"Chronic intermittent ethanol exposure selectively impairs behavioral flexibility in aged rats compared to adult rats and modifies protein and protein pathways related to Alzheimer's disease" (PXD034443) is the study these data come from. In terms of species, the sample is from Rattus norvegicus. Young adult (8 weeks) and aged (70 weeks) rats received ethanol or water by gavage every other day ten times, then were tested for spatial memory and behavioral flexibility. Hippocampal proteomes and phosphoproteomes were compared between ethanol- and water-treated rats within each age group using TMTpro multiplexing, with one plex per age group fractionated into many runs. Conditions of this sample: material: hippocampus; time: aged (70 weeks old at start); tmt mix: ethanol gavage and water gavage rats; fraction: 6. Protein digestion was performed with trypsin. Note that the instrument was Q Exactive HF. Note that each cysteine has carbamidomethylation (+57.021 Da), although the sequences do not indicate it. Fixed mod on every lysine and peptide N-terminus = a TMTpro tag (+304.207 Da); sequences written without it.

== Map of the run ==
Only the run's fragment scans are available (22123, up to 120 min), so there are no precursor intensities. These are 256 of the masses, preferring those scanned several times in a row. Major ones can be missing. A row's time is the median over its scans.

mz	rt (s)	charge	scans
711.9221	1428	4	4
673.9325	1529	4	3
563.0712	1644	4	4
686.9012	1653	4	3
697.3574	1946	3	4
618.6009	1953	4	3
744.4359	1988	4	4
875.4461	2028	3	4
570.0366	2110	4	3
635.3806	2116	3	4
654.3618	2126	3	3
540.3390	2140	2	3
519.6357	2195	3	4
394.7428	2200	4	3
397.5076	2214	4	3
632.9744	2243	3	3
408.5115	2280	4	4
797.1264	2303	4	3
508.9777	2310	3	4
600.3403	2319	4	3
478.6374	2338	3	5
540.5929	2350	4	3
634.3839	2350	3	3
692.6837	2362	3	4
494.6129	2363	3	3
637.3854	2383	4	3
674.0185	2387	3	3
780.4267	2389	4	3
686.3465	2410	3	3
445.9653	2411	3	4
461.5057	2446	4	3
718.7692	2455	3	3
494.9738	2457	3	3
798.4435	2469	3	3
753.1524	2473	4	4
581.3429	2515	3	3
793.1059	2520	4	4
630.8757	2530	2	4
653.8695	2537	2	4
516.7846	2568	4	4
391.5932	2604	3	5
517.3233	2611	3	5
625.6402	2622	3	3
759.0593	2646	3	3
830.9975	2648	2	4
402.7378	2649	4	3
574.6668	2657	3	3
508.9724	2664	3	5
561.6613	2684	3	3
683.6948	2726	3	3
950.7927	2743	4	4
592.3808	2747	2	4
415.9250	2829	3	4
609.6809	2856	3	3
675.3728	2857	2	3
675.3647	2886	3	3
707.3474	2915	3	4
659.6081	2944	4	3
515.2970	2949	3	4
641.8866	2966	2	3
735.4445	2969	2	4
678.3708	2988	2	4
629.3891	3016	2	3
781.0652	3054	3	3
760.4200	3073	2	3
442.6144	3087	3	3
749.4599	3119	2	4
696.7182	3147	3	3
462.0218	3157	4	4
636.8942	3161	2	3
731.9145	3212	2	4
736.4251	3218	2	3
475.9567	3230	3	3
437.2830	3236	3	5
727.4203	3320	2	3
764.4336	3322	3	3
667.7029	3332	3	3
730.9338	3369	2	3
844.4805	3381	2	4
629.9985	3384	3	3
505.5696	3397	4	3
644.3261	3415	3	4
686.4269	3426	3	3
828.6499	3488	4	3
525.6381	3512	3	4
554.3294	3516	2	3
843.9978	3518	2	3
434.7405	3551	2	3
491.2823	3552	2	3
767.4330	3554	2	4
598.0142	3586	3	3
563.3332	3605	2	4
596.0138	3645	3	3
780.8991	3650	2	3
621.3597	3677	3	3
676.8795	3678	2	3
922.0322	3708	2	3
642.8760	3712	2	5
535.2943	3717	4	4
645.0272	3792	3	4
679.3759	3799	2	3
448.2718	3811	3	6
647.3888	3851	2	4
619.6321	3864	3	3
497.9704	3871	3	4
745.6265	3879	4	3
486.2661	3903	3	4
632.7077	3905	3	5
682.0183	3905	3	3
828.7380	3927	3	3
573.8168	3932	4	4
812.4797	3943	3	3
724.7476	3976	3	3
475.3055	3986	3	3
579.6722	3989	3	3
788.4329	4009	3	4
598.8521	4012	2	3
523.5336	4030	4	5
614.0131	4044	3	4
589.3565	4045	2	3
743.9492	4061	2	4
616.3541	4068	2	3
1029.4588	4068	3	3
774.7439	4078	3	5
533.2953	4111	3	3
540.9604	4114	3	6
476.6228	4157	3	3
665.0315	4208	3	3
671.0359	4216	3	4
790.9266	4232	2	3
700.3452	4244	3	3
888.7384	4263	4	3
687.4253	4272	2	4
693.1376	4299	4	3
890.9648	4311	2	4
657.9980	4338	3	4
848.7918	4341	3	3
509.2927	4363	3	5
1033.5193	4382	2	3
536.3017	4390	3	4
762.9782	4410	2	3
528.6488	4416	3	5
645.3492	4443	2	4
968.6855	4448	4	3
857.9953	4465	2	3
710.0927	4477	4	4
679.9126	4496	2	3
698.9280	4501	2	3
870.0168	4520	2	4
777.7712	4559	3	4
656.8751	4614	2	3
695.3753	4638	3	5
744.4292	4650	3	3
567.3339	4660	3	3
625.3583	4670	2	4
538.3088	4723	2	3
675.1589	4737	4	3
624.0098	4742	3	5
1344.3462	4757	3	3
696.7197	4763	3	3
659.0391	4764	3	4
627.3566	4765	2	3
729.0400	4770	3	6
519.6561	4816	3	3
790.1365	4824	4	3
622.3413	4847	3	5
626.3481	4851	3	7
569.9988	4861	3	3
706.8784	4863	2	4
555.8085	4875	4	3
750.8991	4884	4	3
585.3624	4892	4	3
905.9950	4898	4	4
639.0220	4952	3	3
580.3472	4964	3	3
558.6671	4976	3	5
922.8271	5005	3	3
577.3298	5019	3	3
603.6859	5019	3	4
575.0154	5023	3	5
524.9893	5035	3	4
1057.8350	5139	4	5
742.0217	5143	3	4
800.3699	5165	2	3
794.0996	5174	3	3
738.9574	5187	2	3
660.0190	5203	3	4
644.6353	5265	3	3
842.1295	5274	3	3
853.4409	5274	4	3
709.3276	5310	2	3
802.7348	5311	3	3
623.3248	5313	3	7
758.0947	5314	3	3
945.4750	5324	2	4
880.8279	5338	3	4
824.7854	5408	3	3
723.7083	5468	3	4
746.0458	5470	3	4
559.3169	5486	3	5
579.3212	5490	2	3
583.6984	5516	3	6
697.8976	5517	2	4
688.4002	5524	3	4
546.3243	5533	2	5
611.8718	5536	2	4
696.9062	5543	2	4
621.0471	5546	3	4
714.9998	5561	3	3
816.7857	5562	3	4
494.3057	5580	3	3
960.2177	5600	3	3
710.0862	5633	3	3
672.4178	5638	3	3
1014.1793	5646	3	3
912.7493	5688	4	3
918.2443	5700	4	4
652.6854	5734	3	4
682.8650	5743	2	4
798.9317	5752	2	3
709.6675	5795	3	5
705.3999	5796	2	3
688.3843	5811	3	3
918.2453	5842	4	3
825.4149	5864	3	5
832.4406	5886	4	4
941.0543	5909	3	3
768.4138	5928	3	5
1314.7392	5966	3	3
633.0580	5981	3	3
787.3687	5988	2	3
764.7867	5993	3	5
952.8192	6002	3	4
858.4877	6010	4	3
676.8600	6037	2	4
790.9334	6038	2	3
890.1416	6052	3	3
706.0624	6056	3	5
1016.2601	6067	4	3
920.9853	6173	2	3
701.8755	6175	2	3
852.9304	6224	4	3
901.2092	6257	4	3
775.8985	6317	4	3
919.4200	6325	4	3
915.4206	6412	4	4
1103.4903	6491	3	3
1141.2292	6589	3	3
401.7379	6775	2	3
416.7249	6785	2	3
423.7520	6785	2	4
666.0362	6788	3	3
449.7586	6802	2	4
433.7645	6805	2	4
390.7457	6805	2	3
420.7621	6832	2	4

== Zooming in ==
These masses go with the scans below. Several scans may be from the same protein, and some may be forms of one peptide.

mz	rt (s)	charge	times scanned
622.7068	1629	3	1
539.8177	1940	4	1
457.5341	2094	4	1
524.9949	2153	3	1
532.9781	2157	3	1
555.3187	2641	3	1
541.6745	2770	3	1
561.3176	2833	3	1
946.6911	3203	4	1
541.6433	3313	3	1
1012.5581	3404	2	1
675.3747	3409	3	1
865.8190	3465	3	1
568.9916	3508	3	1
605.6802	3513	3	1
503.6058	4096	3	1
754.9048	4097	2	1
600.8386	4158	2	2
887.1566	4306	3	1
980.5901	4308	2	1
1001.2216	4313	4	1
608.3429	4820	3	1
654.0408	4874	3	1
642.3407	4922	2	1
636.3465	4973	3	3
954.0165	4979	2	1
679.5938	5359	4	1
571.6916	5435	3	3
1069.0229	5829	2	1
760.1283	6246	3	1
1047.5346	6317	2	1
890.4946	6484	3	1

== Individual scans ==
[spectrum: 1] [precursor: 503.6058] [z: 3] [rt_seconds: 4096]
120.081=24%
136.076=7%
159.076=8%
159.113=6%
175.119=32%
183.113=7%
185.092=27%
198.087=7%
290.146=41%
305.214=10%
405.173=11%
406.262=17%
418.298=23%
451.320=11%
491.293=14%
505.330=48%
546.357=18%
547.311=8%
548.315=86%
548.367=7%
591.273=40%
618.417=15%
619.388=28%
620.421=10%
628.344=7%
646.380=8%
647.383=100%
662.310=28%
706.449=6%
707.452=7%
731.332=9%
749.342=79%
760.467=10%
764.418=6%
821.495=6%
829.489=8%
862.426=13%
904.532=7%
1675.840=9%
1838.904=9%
Annotated peaks: internal-SA (159.08), y1 (175.12), y2 (290.15), cleaved tag (305.21), y3 (405.17), b1 (491.29), b2 (548.32), y5 (591.27), a3 (619.39), b3 (647.38), y6 (662.31), y7-H2O (731.33), y7 (749.34), b4 (760.47), b5-H2O (829.49), y8 (862.43)
Plausible peptides:
- WGVISASVDDR: very high
Source protein: Glutamate--cysteine ligase catalytic subunit (Gclc, P19468)

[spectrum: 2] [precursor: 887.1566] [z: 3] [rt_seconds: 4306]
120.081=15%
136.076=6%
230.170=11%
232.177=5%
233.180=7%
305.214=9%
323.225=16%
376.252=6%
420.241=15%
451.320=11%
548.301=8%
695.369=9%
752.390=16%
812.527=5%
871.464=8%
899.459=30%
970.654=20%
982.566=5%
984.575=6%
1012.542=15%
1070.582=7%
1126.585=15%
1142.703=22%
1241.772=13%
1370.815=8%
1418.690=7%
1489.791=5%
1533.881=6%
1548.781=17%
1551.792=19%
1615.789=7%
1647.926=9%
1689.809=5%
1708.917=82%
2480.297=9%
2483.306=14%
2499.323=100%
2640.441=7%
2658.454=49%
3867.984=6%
Annotated peaks: immonium F (120.08), immonium Y (136.08), cleaved tag (305.21), b1 (420.24), y1 (451.32), b2 (548.30), b3 (695.37), b4 (752.39), a5 (871.46), b5 (899.46), y3 (970.65), b6 (1012.54), b7 (1126.59), y5 (1142.70), y6 (1241.77), y7 (1370.82), b9 (1418.69), y8 (1533.88), y9 (1647.93), b12 (1689.81)
Plausible peptides:
- DQFGFINYEVGDSKK: very high
Source protein: Cold shock domain-containing protein E1 (Csde1, P18395)

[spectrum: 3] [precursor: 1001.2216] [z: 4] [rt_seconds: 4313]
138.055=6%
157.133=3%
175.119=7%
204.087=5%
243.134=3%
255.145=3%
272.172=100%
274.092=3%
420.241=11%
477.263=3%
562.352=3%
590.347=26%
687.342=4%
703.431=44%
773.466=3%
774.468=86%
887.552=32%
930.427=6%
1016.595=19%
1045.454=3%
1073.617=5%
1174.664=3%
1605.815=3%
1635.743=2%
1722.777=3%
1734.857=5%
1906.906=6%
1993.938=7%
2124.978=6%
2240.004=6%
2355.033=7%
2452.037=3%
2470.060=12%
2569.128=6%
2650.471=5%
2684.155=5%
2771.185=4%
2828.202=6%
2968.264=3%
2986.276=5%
Annotated peaks: y1 (175.12), internal-IE (243.13), y2-NH3 (255.15), y2 (272.17), b1 (420.24), b2 (477.26), a3 (562.35), b3 (590.35), y6 (687.34), b4 (703.43), b5 (774.47), b6 (887.55), y8 (930.43), b7 (1016.60), y9 (1045.45), b8 (1073.62), b9 (1174.66), y11 (1605.82), y12 (1734.86), y14 (1906.91), y15 (1993.94), y16 (2124.98), y17 (2240.00), y18 (2355.03), y19-H2O (2452.04), y19 (2470.06), y20 (2569.13), y21 (2684.16), y22 (2771.19), y23 (2828.20), y25-H2O (2968.26), y25 (2986.28)
Plausible peptides:
- N(deam)GILAIEGTGSDVDDDMSGDEKQDNESNVDPR: very high
Source protein: ubiquitinyl hydrolase 1 (Usp9x, A0A0G2K2C7)

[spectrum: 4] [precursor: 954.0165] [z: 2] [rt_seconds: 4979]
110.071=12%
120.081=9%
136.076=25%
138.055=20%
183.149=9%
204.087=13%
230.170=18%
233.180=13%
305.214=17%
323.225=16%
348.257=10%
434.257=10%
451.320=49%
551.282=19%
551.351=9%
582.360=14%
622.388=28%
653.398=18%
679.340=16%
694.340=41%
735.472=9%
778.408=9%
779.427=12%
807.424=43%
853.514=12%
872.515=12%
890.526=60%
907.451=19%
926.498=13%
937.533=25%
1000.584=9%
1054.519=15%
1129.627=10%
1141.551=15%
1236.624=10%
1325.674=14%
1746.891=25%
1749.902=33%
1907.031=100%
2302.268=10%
Annotated peaks: immonium F (120.08), cleaved tag (305.21), y1 (451.32), b2 (551.28), y2 (582.36), y3 (653.40), b3 (679.34), b4 (778.41), y5 (853.51), b5 (907.45), y6 (1000.58), b6 (1054.52), y7 (1129.63), b7 (1141.55), b8-H2O (1236.62), b9 (1325.67), precursor (1907.03)
Plausible peptides:
- MDQVEFSIAMK: very high
Source protein: Intersectin-1 (Itsn1, Q9WVE9)

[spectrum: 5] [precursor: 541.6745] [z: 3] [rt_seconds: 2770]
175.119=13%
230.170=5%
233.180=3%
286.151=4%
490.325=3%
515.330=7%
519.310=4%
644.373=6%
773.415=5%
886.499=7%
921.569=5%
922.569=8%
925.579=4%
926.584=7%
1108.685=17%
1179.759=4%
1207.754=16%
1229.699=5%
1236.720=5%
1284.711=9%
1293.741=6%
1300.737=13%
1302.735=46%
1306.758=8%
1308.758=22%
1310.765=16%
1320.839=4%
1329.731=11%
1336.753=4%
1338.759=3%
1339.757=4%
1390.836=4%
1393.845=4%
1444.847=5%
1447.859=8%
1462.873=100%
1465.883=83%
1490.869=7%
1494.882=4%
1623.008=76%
Annotated peaks: y1 (175.12), y2-NH3 (286.15), b3²⁺ (490.33), y4 (515.33), y5 (644.37), y6 (773.42), y7 (886.50), b4 (1108.69), a5 (1179.76), b5 (1207.75), b6 (1320.84), precursor (1623.01)
Plausible peptides:
- KIEEVIQR: high
Source protein: Aldehyde dehydrogenase X, mitochondrial (Aldh1b1, Q66HF8)

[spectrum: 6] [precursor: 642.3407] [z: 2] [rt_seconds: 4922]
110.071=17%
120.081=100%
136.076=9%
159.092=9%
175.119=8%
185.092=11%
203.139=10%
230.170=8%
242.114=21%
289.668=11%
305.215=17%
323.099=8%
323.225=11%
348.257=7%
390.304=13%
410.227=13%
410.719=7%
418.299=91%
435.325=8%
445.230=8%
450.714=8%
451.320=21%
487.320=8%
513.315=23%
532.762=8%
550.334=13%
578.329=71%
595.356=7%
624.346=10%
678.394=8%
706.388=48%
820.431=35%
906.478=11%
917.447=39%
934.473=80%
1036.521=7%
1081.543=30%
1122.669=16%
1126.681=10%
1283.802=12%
Annotated peaks: immonium F (120.08), y2 (203.14), cleaved tag (305.22), a1 (390.30), b1 (418.30), a2 (550.33), b2 (578.33), a3 (678.39), b3 (706.39), b4 (820.43), a5 (906.48), b5-NH3 (917.45), b5 (934.47), b6 (1081.54)
Plausible peptides:
- LCQNNFAL: very high
Source protein: Non-selective voltage-gated ion channel VDAC3 (Vdac3, Q9R1Z0)

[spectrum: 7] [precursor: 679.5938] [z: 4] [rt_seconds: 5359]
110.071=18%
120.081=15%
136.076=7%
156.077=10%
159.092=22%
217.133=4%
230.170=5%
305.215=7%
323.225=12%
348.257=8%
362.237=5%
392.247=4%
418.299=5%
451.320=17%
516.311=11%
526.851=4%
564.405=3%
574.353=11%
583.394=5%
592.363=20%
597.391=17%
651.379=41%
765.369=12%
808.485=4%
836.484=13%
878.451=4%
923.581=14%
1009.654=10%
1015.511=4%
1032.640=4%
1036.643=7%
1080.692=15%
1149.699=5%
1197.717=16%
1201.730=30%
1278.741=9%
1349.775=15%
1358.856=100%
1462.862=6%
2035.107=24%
Annotated peaks: immonium H (110.07), immonium F (120.08), immonium Y (136.08), y1 (156.08), immonium W (159.09), cleaved tag (305.22), b1 (392.25), b3-H2O (574.35), b3 (592.36), y6 (765.37), a5 (808.49), b5 (836.48), y7 (878.45), y8 (1015.51)
Plausible peptides:
- SLSPFWGEEYTVHLPLDFHH: high
Source protein: RAS protein activator like 1 (Rasal1, D3ZHY9)

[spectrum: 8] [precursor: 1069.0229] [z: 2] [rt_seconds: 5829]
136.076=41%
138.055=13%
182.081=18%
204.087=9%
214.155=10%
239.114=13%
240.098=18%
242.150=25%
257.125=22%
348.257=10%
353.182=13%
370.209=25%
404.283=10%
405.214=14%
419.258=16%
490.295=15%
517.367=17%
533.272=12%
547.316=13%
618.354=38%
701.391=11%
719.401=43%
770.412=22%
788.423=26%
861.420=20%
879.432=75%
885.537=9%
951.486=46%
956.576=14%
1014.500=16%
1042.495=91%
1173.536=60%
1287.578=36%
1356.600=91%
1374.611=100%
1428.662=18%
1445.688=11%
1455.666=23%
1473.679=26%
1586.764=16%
Annotated peaks: immonium Y (136.08), y1 (182.08), internal-IQ-CO (214.16), internal-IQ (242.15), internal-QQ (257.13), internal-IQQ (370.21), y3-H2O (405.21), b1 (419.26), b2 (490.30), y4-H2O (533.27), b3 (547.32), b4 (618.35), b5-H2O (701.39), b5 (719.40), b6-H2O (861.42), b6 (879.43), a7 (1014.50), b7 (1042.50), b8 (1173.54), b9 (1287.58), b10-H2O (1356.60), b10 (1374.61), a11 (1445.69), b11-H2O (1455.67), b11 (1473.68), b12 (1586.76)
Plausible peptides:
- NAGATCYMNSVIQQLY: very high
Source protein: ubiquitinyl hydrolase 1 (Usp9x, A0A0G2K2C7)

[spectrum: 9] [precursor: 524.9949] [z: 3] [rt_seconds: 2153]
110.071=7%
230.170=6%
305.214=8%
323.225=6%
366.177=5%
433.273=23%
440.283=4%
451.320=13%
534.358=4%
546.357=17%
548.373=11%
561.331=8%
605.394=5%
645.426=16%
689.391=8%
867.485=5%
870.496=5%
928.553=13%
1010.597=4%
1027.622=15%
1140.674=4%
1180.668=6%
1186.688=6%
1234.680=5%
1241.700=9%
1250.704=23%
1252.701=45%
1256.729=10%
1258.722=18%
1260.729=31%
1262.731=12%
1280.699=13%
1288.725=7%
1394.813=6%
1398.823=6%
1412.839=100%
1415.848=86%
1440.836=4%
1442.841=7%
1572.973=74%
Annotated peaks: cleaved tag (305.21), b1 (433.27), y1 (451.32), b2 (546.36), y2 (548.37), y3 (645.43), b5 (928.55), y6-NH3 (1010.60), y6 (1027.62), precursor (1572.97)
Plausible peptides:
- QIPERPPK: very high
Source protein: NHS-like 2 (Nhsl2, A0ABK0LAX7)

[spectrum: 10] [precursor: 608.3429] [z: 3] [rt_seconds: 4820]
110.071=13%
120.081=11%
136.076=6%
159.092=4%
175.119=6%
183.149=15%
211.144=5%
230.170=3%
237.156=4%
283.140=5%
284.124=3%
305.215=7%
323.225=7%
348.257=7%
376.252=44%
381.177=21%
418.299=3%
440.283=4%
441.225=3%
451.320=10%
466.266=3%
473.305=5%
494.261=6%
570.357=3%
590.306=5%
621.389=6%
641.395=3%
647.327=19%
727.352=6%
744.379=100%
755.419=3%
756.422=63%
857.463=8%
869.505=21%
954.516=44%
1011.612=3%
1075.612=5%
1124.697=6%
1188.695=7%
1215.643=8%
Annotated peaks: immonium W (159.09), y1 (175.12), internal-LP-CO (183.15), internal-LP (211.14), internal-PGGA (283.14), internal-PAD (284.12), cleaved tag (305.22), a1 (348.26), b1 (376.25), internal-PPAD (381.18), b2 (473.31), internal-PPADL (494.26), b3 (570.36), y5 (590.31), b4 (641.40), y6 (647.33), y7-NH3 (727.35), y7 (744.38), b5 (756.42), y8 (857.46), b6 (869.51), y9 (954.52)
Plausible peptides:
- APPADLPLPGGAWTR: very high
Source protein: PH domain leucine-rich repeat protein phosphatase 1 (Phlpp1, Q9WTR8)

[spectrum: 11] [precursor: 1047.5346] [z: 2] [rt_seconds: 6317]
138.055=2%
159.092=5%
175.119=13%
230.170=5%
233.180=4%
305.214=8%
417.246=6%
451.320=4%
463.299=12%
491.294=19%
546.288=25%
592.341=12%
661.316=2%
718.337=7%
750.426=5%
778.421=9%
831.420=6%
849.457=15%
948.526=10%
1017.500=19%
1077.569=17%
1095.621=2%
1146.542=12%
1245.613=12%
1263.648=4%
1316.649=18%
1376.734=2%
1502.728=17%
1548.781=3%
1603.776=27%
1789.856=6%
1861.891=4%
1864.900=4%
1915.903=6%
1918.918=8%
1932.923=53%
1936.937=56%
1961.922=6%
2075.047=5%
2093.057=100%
Annotated peaks: immonium W (159.09), y1 (175.12), cleaved tag (305.21), y3 (417.25), a1 (463.30), b1 (491.29), y4 (546.29), b2 (592.34), y5 (661.32), y6 (718.34), a3 (750.43), b3 (778.42), y7 (831.42), b4 (849.46), b5 (948.53), y8 (1017.50), b6 (1077.57), y9 (1146.54), y10 (1245.61), b7 (1263.65), y11 (1316.65), b8 (1376.73), y12 (1502.73), b10 (1548.78), y13 (1603.78)
Plausible peptides:
- WTWAVEWLGDELER: very high
Source protein: ubiquitinyl hydrolase 1 (Usp9x, A0A0G2K2C7)

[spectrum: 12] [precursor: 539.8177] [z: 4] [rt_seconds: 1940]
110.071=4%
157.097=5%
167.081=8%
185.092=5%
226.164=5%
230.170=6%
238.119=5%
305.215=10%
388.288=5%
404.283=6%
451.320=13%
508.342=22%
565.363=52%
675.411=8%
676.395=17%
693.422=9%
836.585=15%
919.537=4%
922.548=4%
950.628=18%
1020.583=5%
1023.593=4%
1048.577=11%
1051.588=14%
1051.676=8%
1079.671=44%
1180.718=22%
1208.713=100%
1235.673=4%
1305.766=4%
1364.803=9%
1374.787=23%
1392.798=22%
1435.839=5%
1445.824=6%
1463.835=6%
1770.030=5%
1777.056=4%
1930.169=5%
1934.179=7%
Annotated peaks: internal-PS-CO (157.10), internal-PS-H2O (167.08), internal-PS (185.09), y1²⁺ (226.16), cleaved tag (305.22), b1 (404.28), y1 (451.32), y2 (508.34), y3 (565.36), y4-H2O (675.41), y4-NH3 (676.40), y4 (693.42), b2 (836.59), b3 (950.63), a4 (1051.68), b4 (1079.67), a5 (1180.72), b5 (1208.71), b6 (1305.77), a7 (1364.80), b7-H2O (1374.79), b7 (1392.80), a8 (1435.84), b8-H2O (1445.82), b8 (1463.84)
Plausible peptides:
- VKNEEPSAQGGK: very high
Source protein: Sperm antigen with calponin homology and coiled-coil domains 1 (Specc1, A0A0G2K5D7)

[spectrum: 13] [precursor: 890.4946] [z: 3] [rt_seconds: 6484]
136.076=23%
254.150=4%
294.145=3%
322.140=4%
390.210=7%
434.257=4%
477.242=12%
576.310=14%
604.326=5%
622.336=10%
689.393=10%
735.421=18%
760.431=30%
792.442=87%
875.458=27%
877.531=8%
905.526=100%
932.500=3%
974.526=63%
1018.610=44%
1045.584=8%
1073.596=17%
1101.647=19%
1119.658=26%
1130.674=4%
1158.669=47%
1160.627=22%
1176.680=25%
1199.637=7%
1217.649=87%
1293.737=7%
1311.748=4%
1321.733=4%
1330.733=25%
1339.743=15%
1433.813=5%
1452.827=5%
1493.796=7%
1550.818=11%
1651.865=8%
Annotated peaks: immonium Y (136.08), internal-TGY (322.14), y4 (390.21), b1 (434.26), y5 (477.24), y6 (576.31), b3-H2O (604.33), b3 (622.34), y7 (689.39), b4 (735.42), y8 (760.43), b5 (792.44), y9 (875.46), a6 (877.53), b6 (905.53), y10 (974.53), b7 (1018.61), y11 (1073.60), b8-H2O (1101.65), b8 (1119.66), b9-H2O (1158.67), y12 (1160.63), b9 (1176.68), y13-H2O (1199.64), y13 (1217.65), a10 (1311.75), b10-H2O (1321.73), y14 (1330.73), b10 (1339.74), b11 (1452.83), y15 (1493.80), y16 (1550.82), y17 (1651.87)
Plausible peptides:
- ETSLGLLTGYLGSVVDAIVSSAGR: very high
Source protein: RAS protein activator like 1 (Rasal1, D3ZHY9)

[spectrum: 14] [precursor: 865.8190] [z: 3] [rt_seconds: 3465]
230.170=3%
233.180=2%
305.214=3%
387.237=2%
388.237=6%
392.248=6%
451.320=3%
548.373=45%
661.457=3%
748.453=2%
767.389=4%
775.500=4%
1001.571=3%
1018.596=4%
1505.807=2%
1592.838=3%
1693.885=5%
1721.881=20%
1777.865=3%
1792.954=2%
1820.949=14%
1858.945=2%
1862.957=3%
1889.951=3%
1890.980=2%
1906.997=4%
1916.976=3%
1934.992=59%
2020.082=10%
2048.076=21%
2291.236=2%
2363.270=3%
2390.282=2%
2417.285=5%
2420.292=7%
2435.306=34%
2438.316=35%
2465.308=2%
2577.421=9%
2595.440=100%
Annotated peaks: cleaved tag (305.21), b1 (392.25), y1 (451.32), y2 (548.37), y3 (661.46), b5 (748.45), y4 (775.50), b7-NH3 (1001.57), b7 (1018.60), b12 (1505.81), b13 (1592.84), a14 (1693.89), b14 (1721.88), a15 (1792.95), b15 (1820.95), a16 (1907.00), b16-H2O (1916.98), b16 (1934.99), a17 (2020.08), b17 (2048.08), precursor (2595.44)
Plausible peptides:
- SSVGINRPTMSASEVNIPK: very high
Source protein: DDHD domain containing 2 (Ddhd2, D3ZJ91)

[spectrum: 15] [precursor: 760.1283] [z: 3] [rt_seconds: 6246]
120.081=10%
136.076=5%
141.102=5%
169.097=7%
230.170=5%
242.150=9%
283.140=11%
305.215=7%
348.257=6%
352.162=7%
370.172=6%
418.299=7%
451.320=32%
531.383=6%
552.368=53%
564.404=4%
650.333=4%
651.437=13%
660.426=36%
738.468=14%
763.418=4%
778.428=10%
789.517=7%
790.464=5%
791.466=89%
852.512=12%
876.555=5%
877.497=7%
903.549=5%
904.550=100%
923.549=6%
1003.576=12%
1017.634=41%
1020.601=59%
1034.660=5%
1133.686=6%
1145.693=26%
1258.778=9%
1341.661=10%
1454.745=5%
Annotated peaks: internal-PA-CO (141.10), internal-PA (169.10), internal-IQ (242.15), internal-PAN (283.14), cleaved tag (305.22), internal-PANS (370.17), b1 (418.30), y1 (451.32), b2 (531.38), y2 (552.37), y3 (651.44), b3 (660.43), y4 (738.47), b4 (791.47), y5 (852.51), a5 (876.56), b5 (904.55), y6 (923.55), y7-NH3 (1003.58), b6 (1017.63), y7 (1020.60), y8 (1133.69), b7 (1145.69), b8 (1258.78)
Plausible peptides:
- LLEMLIQLPANSVTK: very high
Source protein: Phosphatidylinositol glycan anchor biosynthesis, class T (Pigt, A0A8I6GIH3)

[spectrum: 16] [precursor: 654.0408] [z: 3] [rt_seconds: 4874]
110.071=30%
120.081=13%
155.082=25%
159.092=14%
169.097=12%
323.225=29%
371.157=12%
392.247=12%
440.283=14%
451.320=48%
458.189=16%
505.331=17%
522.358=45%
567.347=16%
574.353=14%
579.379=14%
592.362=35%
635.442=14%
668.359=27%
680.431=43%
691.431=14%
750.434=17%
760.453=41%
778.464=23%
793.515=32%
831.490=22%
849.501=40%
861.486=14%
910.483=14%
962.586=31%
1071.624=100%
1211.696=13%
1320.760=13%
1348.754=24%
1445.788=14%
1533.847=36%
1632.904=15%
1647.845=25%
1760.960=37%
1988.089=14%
Annotated peaks: y1 (451.32), y2-NH3 (505.33), y2 (522.36), b2 (567.35), y3 (635.44), b3 (680.43), b4 (793.52)
Plausible peptides:
- VYLLEN(deam)GACIAK: high
Source protein: Regulating synaptic membrane exocytosis protein 1 (Rims1, Q9JIR4)

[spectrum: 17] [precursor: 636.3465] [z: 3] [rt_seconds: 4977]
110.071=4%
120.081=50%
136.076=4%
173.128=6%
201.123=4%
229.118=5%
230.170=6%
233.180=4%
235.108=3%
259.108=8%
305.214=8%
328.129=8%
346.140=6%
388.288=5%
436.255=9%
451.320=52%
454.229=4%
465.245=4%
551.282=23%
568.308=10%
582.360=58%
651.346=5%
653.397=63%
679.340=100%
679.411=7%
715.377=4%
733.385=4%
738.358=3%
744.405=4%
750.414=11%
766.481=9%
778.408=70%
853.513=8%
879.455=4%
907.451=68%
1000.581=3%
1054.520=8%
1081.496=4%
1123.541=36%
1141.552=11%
The same neutral mass as scan 4, in a different charge state and at about the same time. Recurring here: scan 4's b5, b6, b7, y1, y2, y3, y5 and y6.
Annotated peaks: immonium F (120.08), internal-SI-CO (173.13), internal-SI (201.12), internal-VE (229.12), internal-FS (235.11), cleaved tag (305.21), b1 (436.26), y1 (451.32), b2 (551.28), y2 (582.36), a3 (651.35), y3 (653.40), b3 (679.34), a4 (750.41), y4 (766.48), b4 (778.41), y5 (853.51), a5 (879.46), b5 (907.45), y6 (1000.58), b6 (1054.52), b7-H2O (1123.54), b7 (1141.55)
Plausible peptides:
- MDQVEFSIAMK: very high
Source protein: Intersectin-1 (Itsn1, Q9WVE9)

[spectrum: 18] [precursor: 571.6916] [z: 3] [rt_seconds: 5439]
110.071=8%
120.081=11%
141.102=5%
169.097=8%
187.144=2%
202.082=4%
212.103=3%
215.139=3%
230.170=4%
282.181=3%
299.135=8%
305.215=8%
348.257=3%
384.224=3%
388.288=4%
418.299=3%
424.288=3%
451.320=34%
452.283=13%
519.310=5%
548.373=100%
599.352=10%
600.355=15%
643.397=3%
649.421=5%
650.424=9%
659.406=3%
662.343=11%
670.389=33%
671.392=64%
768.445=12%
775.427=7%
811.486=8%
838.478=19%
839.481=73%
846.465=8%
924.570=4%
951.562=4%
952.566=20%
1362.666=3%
Annotated peaks: immonium F (120.08), internal-AP-CO (141.10), internal-AP (169.10), internal-LT-CO (187.14), internal-LT (215.14), internal-PAI (282.18), cleaved tag (305.22), a1 (424.29), y1 (451.32), b1 (452.28), y2 (548.37), b2 (599.35), y3 (649.42), b3 (670.39), b5 (838.48), b6 (951.56)
Plausible peptides:
- FFAPAILTPK: very high
Source protein: RAS protein activator like 1 (Rasal1, D3ZHY9)

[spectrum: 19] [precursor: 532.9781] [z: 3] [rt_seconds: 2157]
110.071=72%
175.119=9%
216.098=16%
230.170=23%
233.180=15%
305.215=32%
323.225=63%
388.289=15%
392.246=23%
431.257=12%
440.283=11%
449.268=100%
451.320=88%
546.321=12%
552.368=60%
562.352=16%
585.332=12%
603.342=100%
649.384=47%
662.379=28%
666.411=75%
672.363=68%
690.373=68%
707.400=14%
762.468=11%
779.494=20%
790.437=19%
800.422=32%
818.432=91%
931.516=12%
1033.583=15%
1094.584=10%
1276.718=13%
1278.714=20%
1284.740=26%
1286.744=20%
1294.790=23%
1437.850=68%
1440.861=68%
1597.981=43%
Annotated peaks: internal-SQ (216.10), cleaved tag (305.22), b1 (392.25), b2-H2O (431.26), b2 (449.27), y1 (451.32), b3 (546.32), y2 (552.37), b4-H2O (585.33), b4 (603.34), y3-NH3 (649.38), a5 (662.38), y3 (666.41), b5-H2O (672.36), b5 (690.37), y4-NH3 (762.47), y4 (779.49), a6 (790.44), b6-H2O (800.42), b6 (818.43), b7 (931.52)
Plausible peptides:
- SGPGSQLNTK: very high
Source protein: Intersectin-1 (Itsn1, Q9WVE9)

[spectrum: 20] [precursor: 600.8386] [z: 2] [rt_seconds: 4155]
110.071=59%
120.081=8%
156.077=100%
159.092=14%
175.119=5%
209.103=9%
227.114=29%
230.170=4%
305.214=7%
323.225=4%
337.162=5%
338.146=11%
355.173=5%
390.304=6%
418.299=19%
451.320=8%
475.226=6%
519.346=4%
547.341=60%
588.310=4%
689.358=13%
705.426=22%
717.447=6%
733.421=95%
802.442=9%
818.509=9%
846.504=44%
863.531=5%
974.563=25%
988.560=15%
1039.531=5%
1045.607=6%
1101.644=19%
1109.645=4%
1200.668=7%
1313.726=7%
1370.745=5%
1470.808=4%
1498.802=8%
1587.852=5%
Annotated peaks: immonium H (110.07), y1 (156.08), immonium W (159.09), y2-H2O (209.10), y2 (227.11), cleaved tag (305.21), y3-H2O (337.16), y3-NH3 (338.15), y3 (355.17), a1 (390.30), b1 (418.30), a2 (519.35), b2 (547.34), a3 (705.43), b3 (733.42), a4 (818.51), b4 (846.50), b5 (974.56), b6 (1045.61), precursor (1200.67)
Plausible peptides:
- LEWIQAH: very high
Source protein: Intersectin-1 (Itsn1, Q9WVE9)

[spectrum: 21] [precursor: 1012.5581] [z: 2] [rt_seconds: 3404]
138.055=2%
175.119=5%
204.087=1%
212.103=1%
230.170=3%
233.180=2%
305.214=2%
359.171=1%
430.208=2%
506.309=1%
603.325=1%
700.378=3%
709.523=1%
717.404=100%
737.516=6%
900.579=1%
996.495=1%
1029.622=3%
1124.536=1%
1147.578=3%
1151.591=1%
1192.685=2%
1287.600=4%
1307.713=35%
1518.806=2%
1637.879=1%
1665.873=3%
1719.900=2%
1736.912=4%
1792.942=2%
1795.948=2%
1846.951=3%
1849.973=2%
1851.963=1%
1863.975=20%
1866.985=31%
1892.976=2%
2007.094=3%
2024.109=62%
Annotated peaks: y1 (175.12), internal-PN (212.10), cleaved tag (305.21), internal-PNF (359.17), internal-PNFA (430.21), y4 (506.31), y5-NH3 (603.33), y6-NH3 (700.38), a1 (709.52), y6 (717.40), b1 (737.52), b2 (900.58), b3 (1029.62), y9 (1124.54), b4 (1192.69), y10 (1287.60), b5 (1307.71), b7 (1518.81), a8 (1637.88), b8 (1665.87), b9-NH3 (1719.90), b9 (1736.91), precursor (2024.11)
Plausible peptides:
- KYEYDPNFAIR: very high
Source protein: 5'-nucleotidase domain containing 3 (Nt5dc3, D3ZAI6)

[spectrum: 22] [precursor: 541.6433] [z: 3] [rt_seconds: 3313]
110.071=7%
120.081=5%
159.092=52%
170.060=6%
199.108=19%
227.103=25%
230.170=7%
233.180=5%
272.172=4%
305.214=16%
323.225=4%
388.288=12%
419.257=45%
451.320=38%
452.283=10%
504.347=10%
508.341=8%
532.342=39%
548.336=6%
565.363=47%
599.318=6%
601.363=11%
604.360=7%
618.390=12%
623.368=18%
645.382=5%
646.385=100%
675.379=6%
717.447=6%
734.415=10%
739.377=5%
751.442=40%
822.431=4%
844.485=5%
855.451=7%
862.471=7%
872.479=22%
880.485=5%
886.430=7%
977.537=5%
Annotated peaks: immonium W (159.09), internal-PE-CO (199.11), internal-PE (227.10), cleaved tag (305.21), b1 (419.26), y1 (451.32), a2 (504.35), b2 (532.34), y2-NH3 (548.34), y2 (565.36), a3 (618.39), b3 (646.39), y3-NH3 (734.42), y3 (751.44), a5 (844.49), b5-NH3 (855.45), y4-H2O (862.47), b5 (872.48), y4 (880.49), y5 (977.54)
Plausible peptides:
- NLNPEWNK: very high
Source protein: Multiple C2 and transmembrane domain-containing protein 1 (Mctp1, D4ABL6)

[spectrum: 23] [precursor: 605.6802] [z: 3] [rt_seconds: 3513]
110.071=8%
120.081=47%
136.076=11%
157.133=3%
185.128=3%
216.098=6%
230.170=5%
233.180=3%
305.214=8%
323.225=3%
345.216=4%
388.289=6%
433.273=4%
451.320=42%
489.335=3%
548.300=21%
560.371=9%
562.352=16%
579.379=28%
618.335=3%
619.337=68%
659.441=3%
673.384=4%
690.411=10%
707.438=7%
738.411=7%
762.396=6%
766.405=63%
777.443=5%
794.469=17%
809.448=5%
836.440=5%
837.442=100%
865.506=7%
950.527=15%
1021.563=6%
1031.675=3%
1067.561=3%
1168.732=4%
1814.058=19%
Annotated peaks: immonium F (120.08), internal-AL-CO (157.13), internal-AL (185.13), internal-SQ (216.10), cleaved tag (305.21), b1 (433.27), y1 (451.32), b2 (548.30), y2-NH3 (562.35), y2 (579.38), b3 (619.34), y3-NH3 (690.41), y3 (707.44), a4 (738.41), b4 (766.41), y4-NH3 (777.44), y4 (794.47), a5 (809.45), b5 (837.44), y5 (865.51), b6 (950.53), b7 (1021.56)
Plausible peptides:
- QDAFALASQQK: very high
Source protein: 3-ketoacyl-CoA thiolase A, peroxisomal (Acaa1a, P21775) (or a close relative)

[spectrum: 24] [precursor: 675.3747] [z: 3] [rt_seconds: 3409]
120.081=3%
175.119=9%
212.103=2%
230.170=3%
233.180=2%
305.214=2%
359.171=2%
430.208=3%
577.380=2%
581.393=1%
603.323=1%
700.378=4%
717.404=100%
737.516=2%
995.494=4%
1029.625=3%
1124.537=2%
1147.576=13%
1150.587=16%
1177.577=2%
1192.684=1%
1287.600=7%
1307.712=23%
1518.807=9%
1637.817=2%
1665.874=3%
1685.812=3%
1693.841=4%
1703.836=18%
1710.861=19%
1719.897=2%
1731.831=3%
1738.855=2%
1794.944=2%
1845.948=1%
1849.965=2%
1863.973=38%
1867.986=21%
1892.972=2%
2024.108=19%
The same neutral mass as scan 21, in a different charge state and at about the same time. Shared peaks include scan 21's b4, b5, b7, b8, y1, y6, y9 and y10.
Annotated peaks: immonium F (120.08), y1 (175.12), internal-PN (212.10), cleaved tag (305.21), internal-PNF (359.17), internal-PNFA (430.21), y5-NH3 (603.32), y6-NH3 (700.38), y6 (717.40), b1 (737.52), y8 (995.49), b3 (1029.63), y9 (1124.54), b4 (1192.68), y10 (1287.60), b5 (1307.71), b7 (1518.81), b8 (1665.87), b9-NH3 (1719.90), precursor (2024.11)
Plausible peptides:
- KYEYDPNFAIR: very high
Source protein: 5'-nucleotidase domain containing 3 (Nt5dc3, D3ZAI6)

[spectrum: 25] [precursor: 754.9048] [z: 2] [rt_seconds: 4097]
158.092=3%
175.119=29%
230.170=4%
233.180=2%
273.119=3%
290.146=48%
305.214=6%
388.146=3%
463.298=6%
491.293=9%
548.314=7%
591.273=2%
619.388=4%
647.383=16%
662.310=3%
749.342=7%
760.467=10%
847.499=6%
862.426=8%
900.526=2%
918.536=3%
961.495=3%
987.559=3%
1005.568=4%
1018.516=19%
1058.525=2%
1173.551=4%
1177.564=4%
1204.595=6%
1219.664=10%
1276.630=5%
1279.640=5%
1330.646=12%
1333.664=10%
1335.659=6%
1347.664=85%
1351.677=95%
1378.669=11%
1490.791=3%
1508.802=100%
The same neutral mass as scan 1, in a different charge state and at about the same time. Recurring here: scan 1's b3, b4, y1, y2, y5, y6, y7 and y8.
Annotated peaks: y1-NH3 (158.09), y1 (175.12), y2-NH3 (273.12), y2 (290.15), cleaved tag (305.21), y3-NH3 (388.15), a1 (463.30), b1 (491.29), b2 (548.31), y5 (591.27), a3 (619.39), b3 (647.38), y6 (662.31), y7 (749.34), b4 (760.47), b5 (847.50), y8 (862.43), b6-H2O (900.53), b6 (918.54), y9 (961.50), b7-H2O (987.56), b7 (1005.57), y10 (1018.52), b9 (1219.66), precursor (1508.80)
Plausible peptides:
- WGVISASVDDR: very high
Source protein: Glutamate--cysteine ligase catalytic subunit (Gclc, P19468)

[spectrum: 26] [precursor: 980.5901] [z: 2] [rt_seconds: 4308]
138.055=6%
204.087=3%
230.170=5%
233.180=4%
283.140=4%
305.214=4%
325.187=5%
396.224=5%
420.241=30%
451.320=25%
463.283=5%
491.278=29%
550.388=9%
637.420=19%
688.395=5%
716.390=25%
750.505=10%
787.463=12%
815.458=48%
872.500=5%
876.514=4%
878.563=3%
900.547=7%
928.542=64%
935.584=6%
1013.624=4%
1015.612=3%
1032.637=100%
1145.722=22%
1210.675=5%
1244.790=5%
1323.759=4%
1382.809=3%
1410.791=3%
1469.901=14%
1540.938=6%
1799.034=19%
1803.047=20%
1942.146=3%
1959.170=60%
Annotated peaks: internal-PGQ (283.14), cleaved tag (305.21), internal-PQV (325.19), internal-APQV (396.22), b1 (420.24), y1 (451.32), a2 (463.28), b2 (491.28), y2 (550.39), y3 (637.42), a4 (688.40), b4 (716.39), y4 (750.51), a5 (787.46), b5 (815.46), y5 (878.56), a6 (900.55), b6 (928.54), y6 (935.58), y7-NH3 (1015.61), y7 (1032.64), y8 (1145.72), b9 (1210.68), y9 (1244.79), b10 (1323.76), b11 (1410.79), y11 (1469.90), y12 (1540.94)
Plausible peptides:
- DAPQVLPGQLSVK: very high
Source protein: Regulating synaptic membrane exocytosis protein 1 (Rims1, Q9JIR4)

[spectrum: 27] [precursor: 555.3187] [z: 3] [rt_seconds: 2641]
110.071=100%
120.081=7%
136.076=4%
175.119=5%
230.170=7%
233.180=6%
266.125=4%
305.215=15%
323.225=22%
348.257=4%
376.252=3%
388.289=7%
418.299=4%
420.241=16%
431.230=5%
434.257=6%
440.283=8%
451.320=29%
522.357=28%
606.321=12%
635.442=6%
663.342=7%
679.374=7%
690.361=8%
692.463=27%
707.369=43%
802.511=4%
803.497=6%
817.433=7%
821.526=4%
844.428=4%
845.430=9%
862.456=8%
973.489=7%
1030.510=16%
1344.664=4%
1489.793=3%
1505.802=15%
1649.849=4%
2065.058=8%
Annotated peaks: immonium H (110.07), internal-HQ (266.13), cleaved tag (305.22), b1 (420.24), y1 (451.32), y2 (522.36), b2 (606.32), y3 (635.44), a3 (679.37), y4 (692.46), b3 (707.37), y5-NH3 (803.50), b4 (844.43)
Plausible peptides:
- DWTHQGIAK: very high
Source protein: phosphatidate phosphatase (Lpin1, A6HAS6)

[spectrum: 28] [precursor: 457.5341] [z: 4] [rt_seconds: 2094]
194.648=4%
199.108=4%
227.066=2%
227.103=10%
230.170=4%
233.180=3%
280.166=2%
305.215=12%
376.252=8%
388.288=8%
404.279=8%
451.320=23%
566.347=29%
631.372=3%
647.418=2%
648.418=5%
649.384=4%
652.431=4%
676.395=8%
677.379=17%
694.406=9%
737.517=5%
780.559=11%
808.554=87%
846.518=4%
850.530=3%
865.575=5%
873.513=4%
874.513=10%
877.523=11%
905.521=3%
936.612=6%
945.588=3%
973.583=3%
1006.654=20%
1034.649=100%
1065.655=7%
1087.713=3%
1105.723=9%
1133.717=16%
Annotated peaks: internal-PE-CO (199.11), internal-PE (227.10), cleaved tag (305.22), b1 (376.25), y1 (451.32), y2 (566.35), y3-H2O (676.40), y3-NH3 (677.38), y3 (694.41), a2 (780.56), b2 (808.55), a4 (1006.65), b4 (1034.65), a5 (1105.72), b5 (1133.72)
Plausible peptides:
- AKPEVQDK: very high
Source protein: Intersectin-1 (Itsn1, Q9WVE9)

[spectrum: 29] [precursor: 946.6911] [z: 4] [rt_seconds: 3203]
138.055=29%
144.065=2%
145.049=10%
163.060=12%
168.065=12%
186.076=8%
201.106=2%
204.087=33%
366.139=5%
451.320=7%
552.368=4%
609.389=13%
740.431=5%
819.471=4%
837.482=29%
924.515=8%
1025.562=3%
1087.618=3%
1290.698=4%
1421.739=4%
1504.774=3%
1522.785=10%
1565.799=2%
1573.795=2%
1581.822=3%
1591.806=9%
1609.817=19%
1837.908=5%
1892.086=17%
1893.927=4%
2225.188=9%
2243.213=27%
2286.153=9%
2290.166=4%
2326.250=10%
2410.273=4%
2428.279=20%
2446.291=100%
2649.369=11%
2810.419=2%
Annotated peaks: ox HexNAc fragment (138.06), ox HexNAc fragment (144.07), ox HexNAc-2H2O (168.07), ox HexNAc-H2O (186.08), ox HexNAc (204.09), ox HexHexNAc (366.14), y1 (451.32), y2 (552.37), y3 (609.39), y4 (740.43), y5-H2O (819.47), y5 (837.48), y6 (924.52), y7 (1025.56), b7 (1087.62), Y0 (2243.21), Y1 (2446.29), Y2 (2649.37)
Plausible peptides:
- RGDLNIN(HexNAc2Hex7)MTSPMGTK: high
Source protein: Neuroendocrine convertase 2 (Pcsk2, P28841)

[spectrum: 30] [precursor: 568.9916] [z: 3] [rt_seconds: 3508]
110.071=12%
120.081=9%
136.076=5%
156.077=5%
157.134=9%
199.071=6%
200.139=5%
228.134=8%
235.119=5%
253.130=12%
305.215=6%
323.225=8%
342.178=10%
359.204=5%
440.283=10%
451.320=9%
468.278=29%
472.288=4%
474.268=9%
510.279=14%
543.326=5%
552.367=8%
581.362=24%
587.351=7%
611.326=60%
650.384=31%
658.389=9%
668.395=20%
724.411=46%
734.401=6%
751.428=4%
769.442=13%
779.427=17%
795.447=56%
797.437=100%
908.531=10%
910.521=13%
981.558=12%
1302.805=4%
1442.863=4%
Annotated peaks: immonium H (110.07), immonium Y (136.08), y1 (156.08), y2-H2O (235.12), y2 (253.13), cleaved tag (305.22), internal-TTR (359.20), a1 (440.28), b1 (468.28), internal-ITTR (472.29), y4 (510.28), b2 (581.36), y5 (611.33), b3-H2O (650.38), b3 (668.40), y6 (724.41), a4 (769.44), b4-H2O (779.43), y7 (795.45), b4 (797.44), y8 (908.53), b5 (910.52), b6 (981.56)
Plausible peptides:
- YISEIAITTRPH: very high
Source protein: ubiquitinyl hydrolase 1 (Usp9x, A0A0G2K2C7)

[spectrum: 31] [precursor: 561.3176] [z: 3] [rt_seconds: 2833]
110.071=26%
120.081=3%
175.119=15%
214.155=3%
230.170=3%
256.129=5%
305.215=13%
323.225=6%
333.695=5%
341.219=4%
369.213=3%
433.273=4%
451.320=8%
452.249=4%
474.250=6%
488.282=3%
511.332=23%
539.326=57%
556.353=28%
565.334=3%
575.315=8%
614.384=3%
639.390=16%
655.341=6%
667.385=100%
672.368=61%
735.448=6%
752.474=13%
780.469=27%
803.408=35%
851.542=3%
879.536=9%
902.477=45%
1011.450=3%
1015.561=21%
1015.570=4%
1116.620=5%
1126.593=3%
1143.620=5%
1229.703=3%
Annotated peaks: immonium H (110.07), y1 (175.12), internal-PSA (256.13), cleaved tag (305.22), internal-QIV (341.22), internal-PSAI (369.21), y4 (488.28), a2 (511.33), b2 (539.33), y5 (575.32), a3 (639.39), y6-NH3 (655.34), b3 (667.39), y6 (672.37), a4 (752.47), b4 (780.47), y7 (803.41), a5 (851.54), b5 (879.54), y8 (902.48), y9 (1015.56), y10-NH3 (1126.59), y10 (1143.62)
Plausible peptides:
- PHQIVMPSAIER: very high
Source protein: ubiquitinyl hydrolase 1 (Usp9x, A0A0G2K2C7)

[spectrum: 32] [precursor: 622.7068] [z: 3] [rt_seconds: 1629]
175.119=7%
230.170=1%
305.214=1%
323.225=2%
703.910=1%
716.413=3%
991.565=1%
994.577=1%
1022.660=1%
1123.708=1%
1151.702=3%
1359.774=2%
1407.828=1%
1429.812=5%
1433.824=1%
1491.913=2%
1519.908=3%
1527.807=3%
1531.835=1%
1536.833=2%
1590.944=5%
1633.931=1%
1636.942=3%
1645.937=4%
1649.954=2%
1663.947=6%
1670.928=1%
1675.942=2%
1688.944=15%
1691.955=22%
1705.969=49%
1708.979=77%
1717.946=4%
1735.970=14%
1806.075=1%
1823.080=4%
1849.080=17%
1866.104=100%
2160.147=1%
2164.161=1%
Annotated peaks: y1 (175.12), cleaved tag (305.21), b7²⁺ (703.91), b3 (1022.66), a4 (1123.71), b4 (1151.70), a8 (1491.91), b8 (1519.91), b9 (1590.94), precursor (1866.10)
Plausible peptides:
- RKEEPASLATR: high
Source protein: RAS protein activator like 1 (Rasal1, D3ZHY9)

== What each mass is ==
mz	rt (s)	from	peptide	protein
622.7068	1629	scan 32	RKEEPASLATR	Rasal1
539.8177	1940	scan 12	VKNEEPSAQGGK	Specc1
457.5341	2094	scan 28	AKPEVQDK	Itsn1
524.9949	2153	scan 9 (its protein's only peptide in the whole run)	QIPERPPK	Nhsl2 (rests on one peptide)
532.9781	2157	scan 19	SGPGSQLNTK	Itsn1
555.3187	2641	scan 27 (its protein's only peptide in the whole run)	DWTHQGIAK	Lpin1 (rests on one peptide)
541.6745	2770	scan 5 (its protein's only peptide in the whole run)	KIEEVIQR	Aldh1b1 (rests on one peptide)
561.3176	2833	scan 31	PHQIVMPSAIER	Usp9x
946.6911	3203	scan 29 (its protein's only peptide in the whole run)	RGDLNIN(HexNAc2Hex7)MTSPMGTK	Pcsk2 (rests on one peptide)
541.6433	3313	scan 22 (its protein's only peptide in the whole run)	NLNPEWNK	Mctp1 (rests on one peptide)
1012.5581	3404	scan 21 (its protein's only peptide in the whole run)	KYEYDPNFAIR	Nt5dc3 (rests on one peptide)
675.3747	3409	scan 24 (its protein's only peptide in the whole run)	KYEYDPNFAIR	Nt5dc3 (rests on one peptide)
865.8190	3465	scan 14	SSVGINRPTMSASEVNIPK	Ddhd2
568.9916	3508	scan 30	YISEIAITTRPH	Usp9x
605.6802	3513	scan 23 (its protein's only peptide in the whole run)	QDAFALASQQK	Acaa1a (or a close relative) (rests on one peptide)
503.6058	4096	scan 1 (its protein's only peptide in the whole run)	WGVISASVDDR	Gclc (rests on one peptide)
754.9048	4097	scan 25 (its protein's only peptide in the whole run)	WGVISASVDDR	Gclc (rests on one peptide)
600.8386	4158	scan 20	LEWIQAH	Itsn1
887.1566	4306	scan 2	DQFGFINYEVGDSKK	Csde1
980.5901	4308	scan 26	DAPQVLPGQLSVK	Rims1
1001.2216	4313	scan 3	N(deam)GILAIEGTGSDVDDDMSGDEKQDNESNVDPR	Usp9x
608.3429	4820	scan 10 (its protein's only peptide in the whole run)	APPADLPLPGGAWTR	Phlpp1 (rests on one peptide)
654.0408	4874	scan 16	VYLLEN(deam)GACIAK	Rims1
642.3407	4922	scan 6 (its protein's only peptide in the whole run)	LCQNNFAL	Vdac3 (rests on one peptide)
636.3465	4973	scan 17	MDQVEFSIAMK	Itsn1
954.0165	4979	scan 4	MDQVEFSIAMK	Itsn1
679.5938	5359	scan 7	SLSPFWGEEYTVHLPLDFHH	Rasal1
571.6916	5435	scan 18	FFAPAILTPK	Rasal1
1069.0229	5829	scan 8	NAGATCYMNSVIQQLY	Usp9x
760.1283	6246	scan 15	LLEMLIQLPANSVTK	Pigt
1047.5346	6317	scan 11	WTWAVEWLGDELER	Usp9x
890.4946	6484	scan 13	ETSLGLLTGYLGSVVDAIVSSAGR	Rasal1

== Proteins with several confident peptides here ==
- Scans 3, 8, 11, 30 and 31: 5 peptides of ubiquitinyl hydrolase 1 (Usp9x, A0A0G2K2C7). These scans cover residues 1566-1581, 1588-1619, 1973-1994 and 2420-2433 of its 2559 residues.
- Scans 4, 17, 19, 20 and 28: 4 peptides of Intersectin-1 (Itsn1, Q9WVE9). These scans cover residues 73-83, 188-197, 695-702 and 1425-1431 of its 1713 residues.
- Scans 7, 13, 18 and 32: 4 peptides of RAS protein activator like 1 (Rasal1, D3ZHY9). These scans cover residues 48-67, 408-431, 472-481 and 575-585 of its 801 residues.
- Scans 16 and 26: 2 peptides of Regulating synaptic membrane exocytosis protein 1 (Rims1, Q9JIR4). These scans cover residues 751-763 and 1502-1513 of its 1615 residues.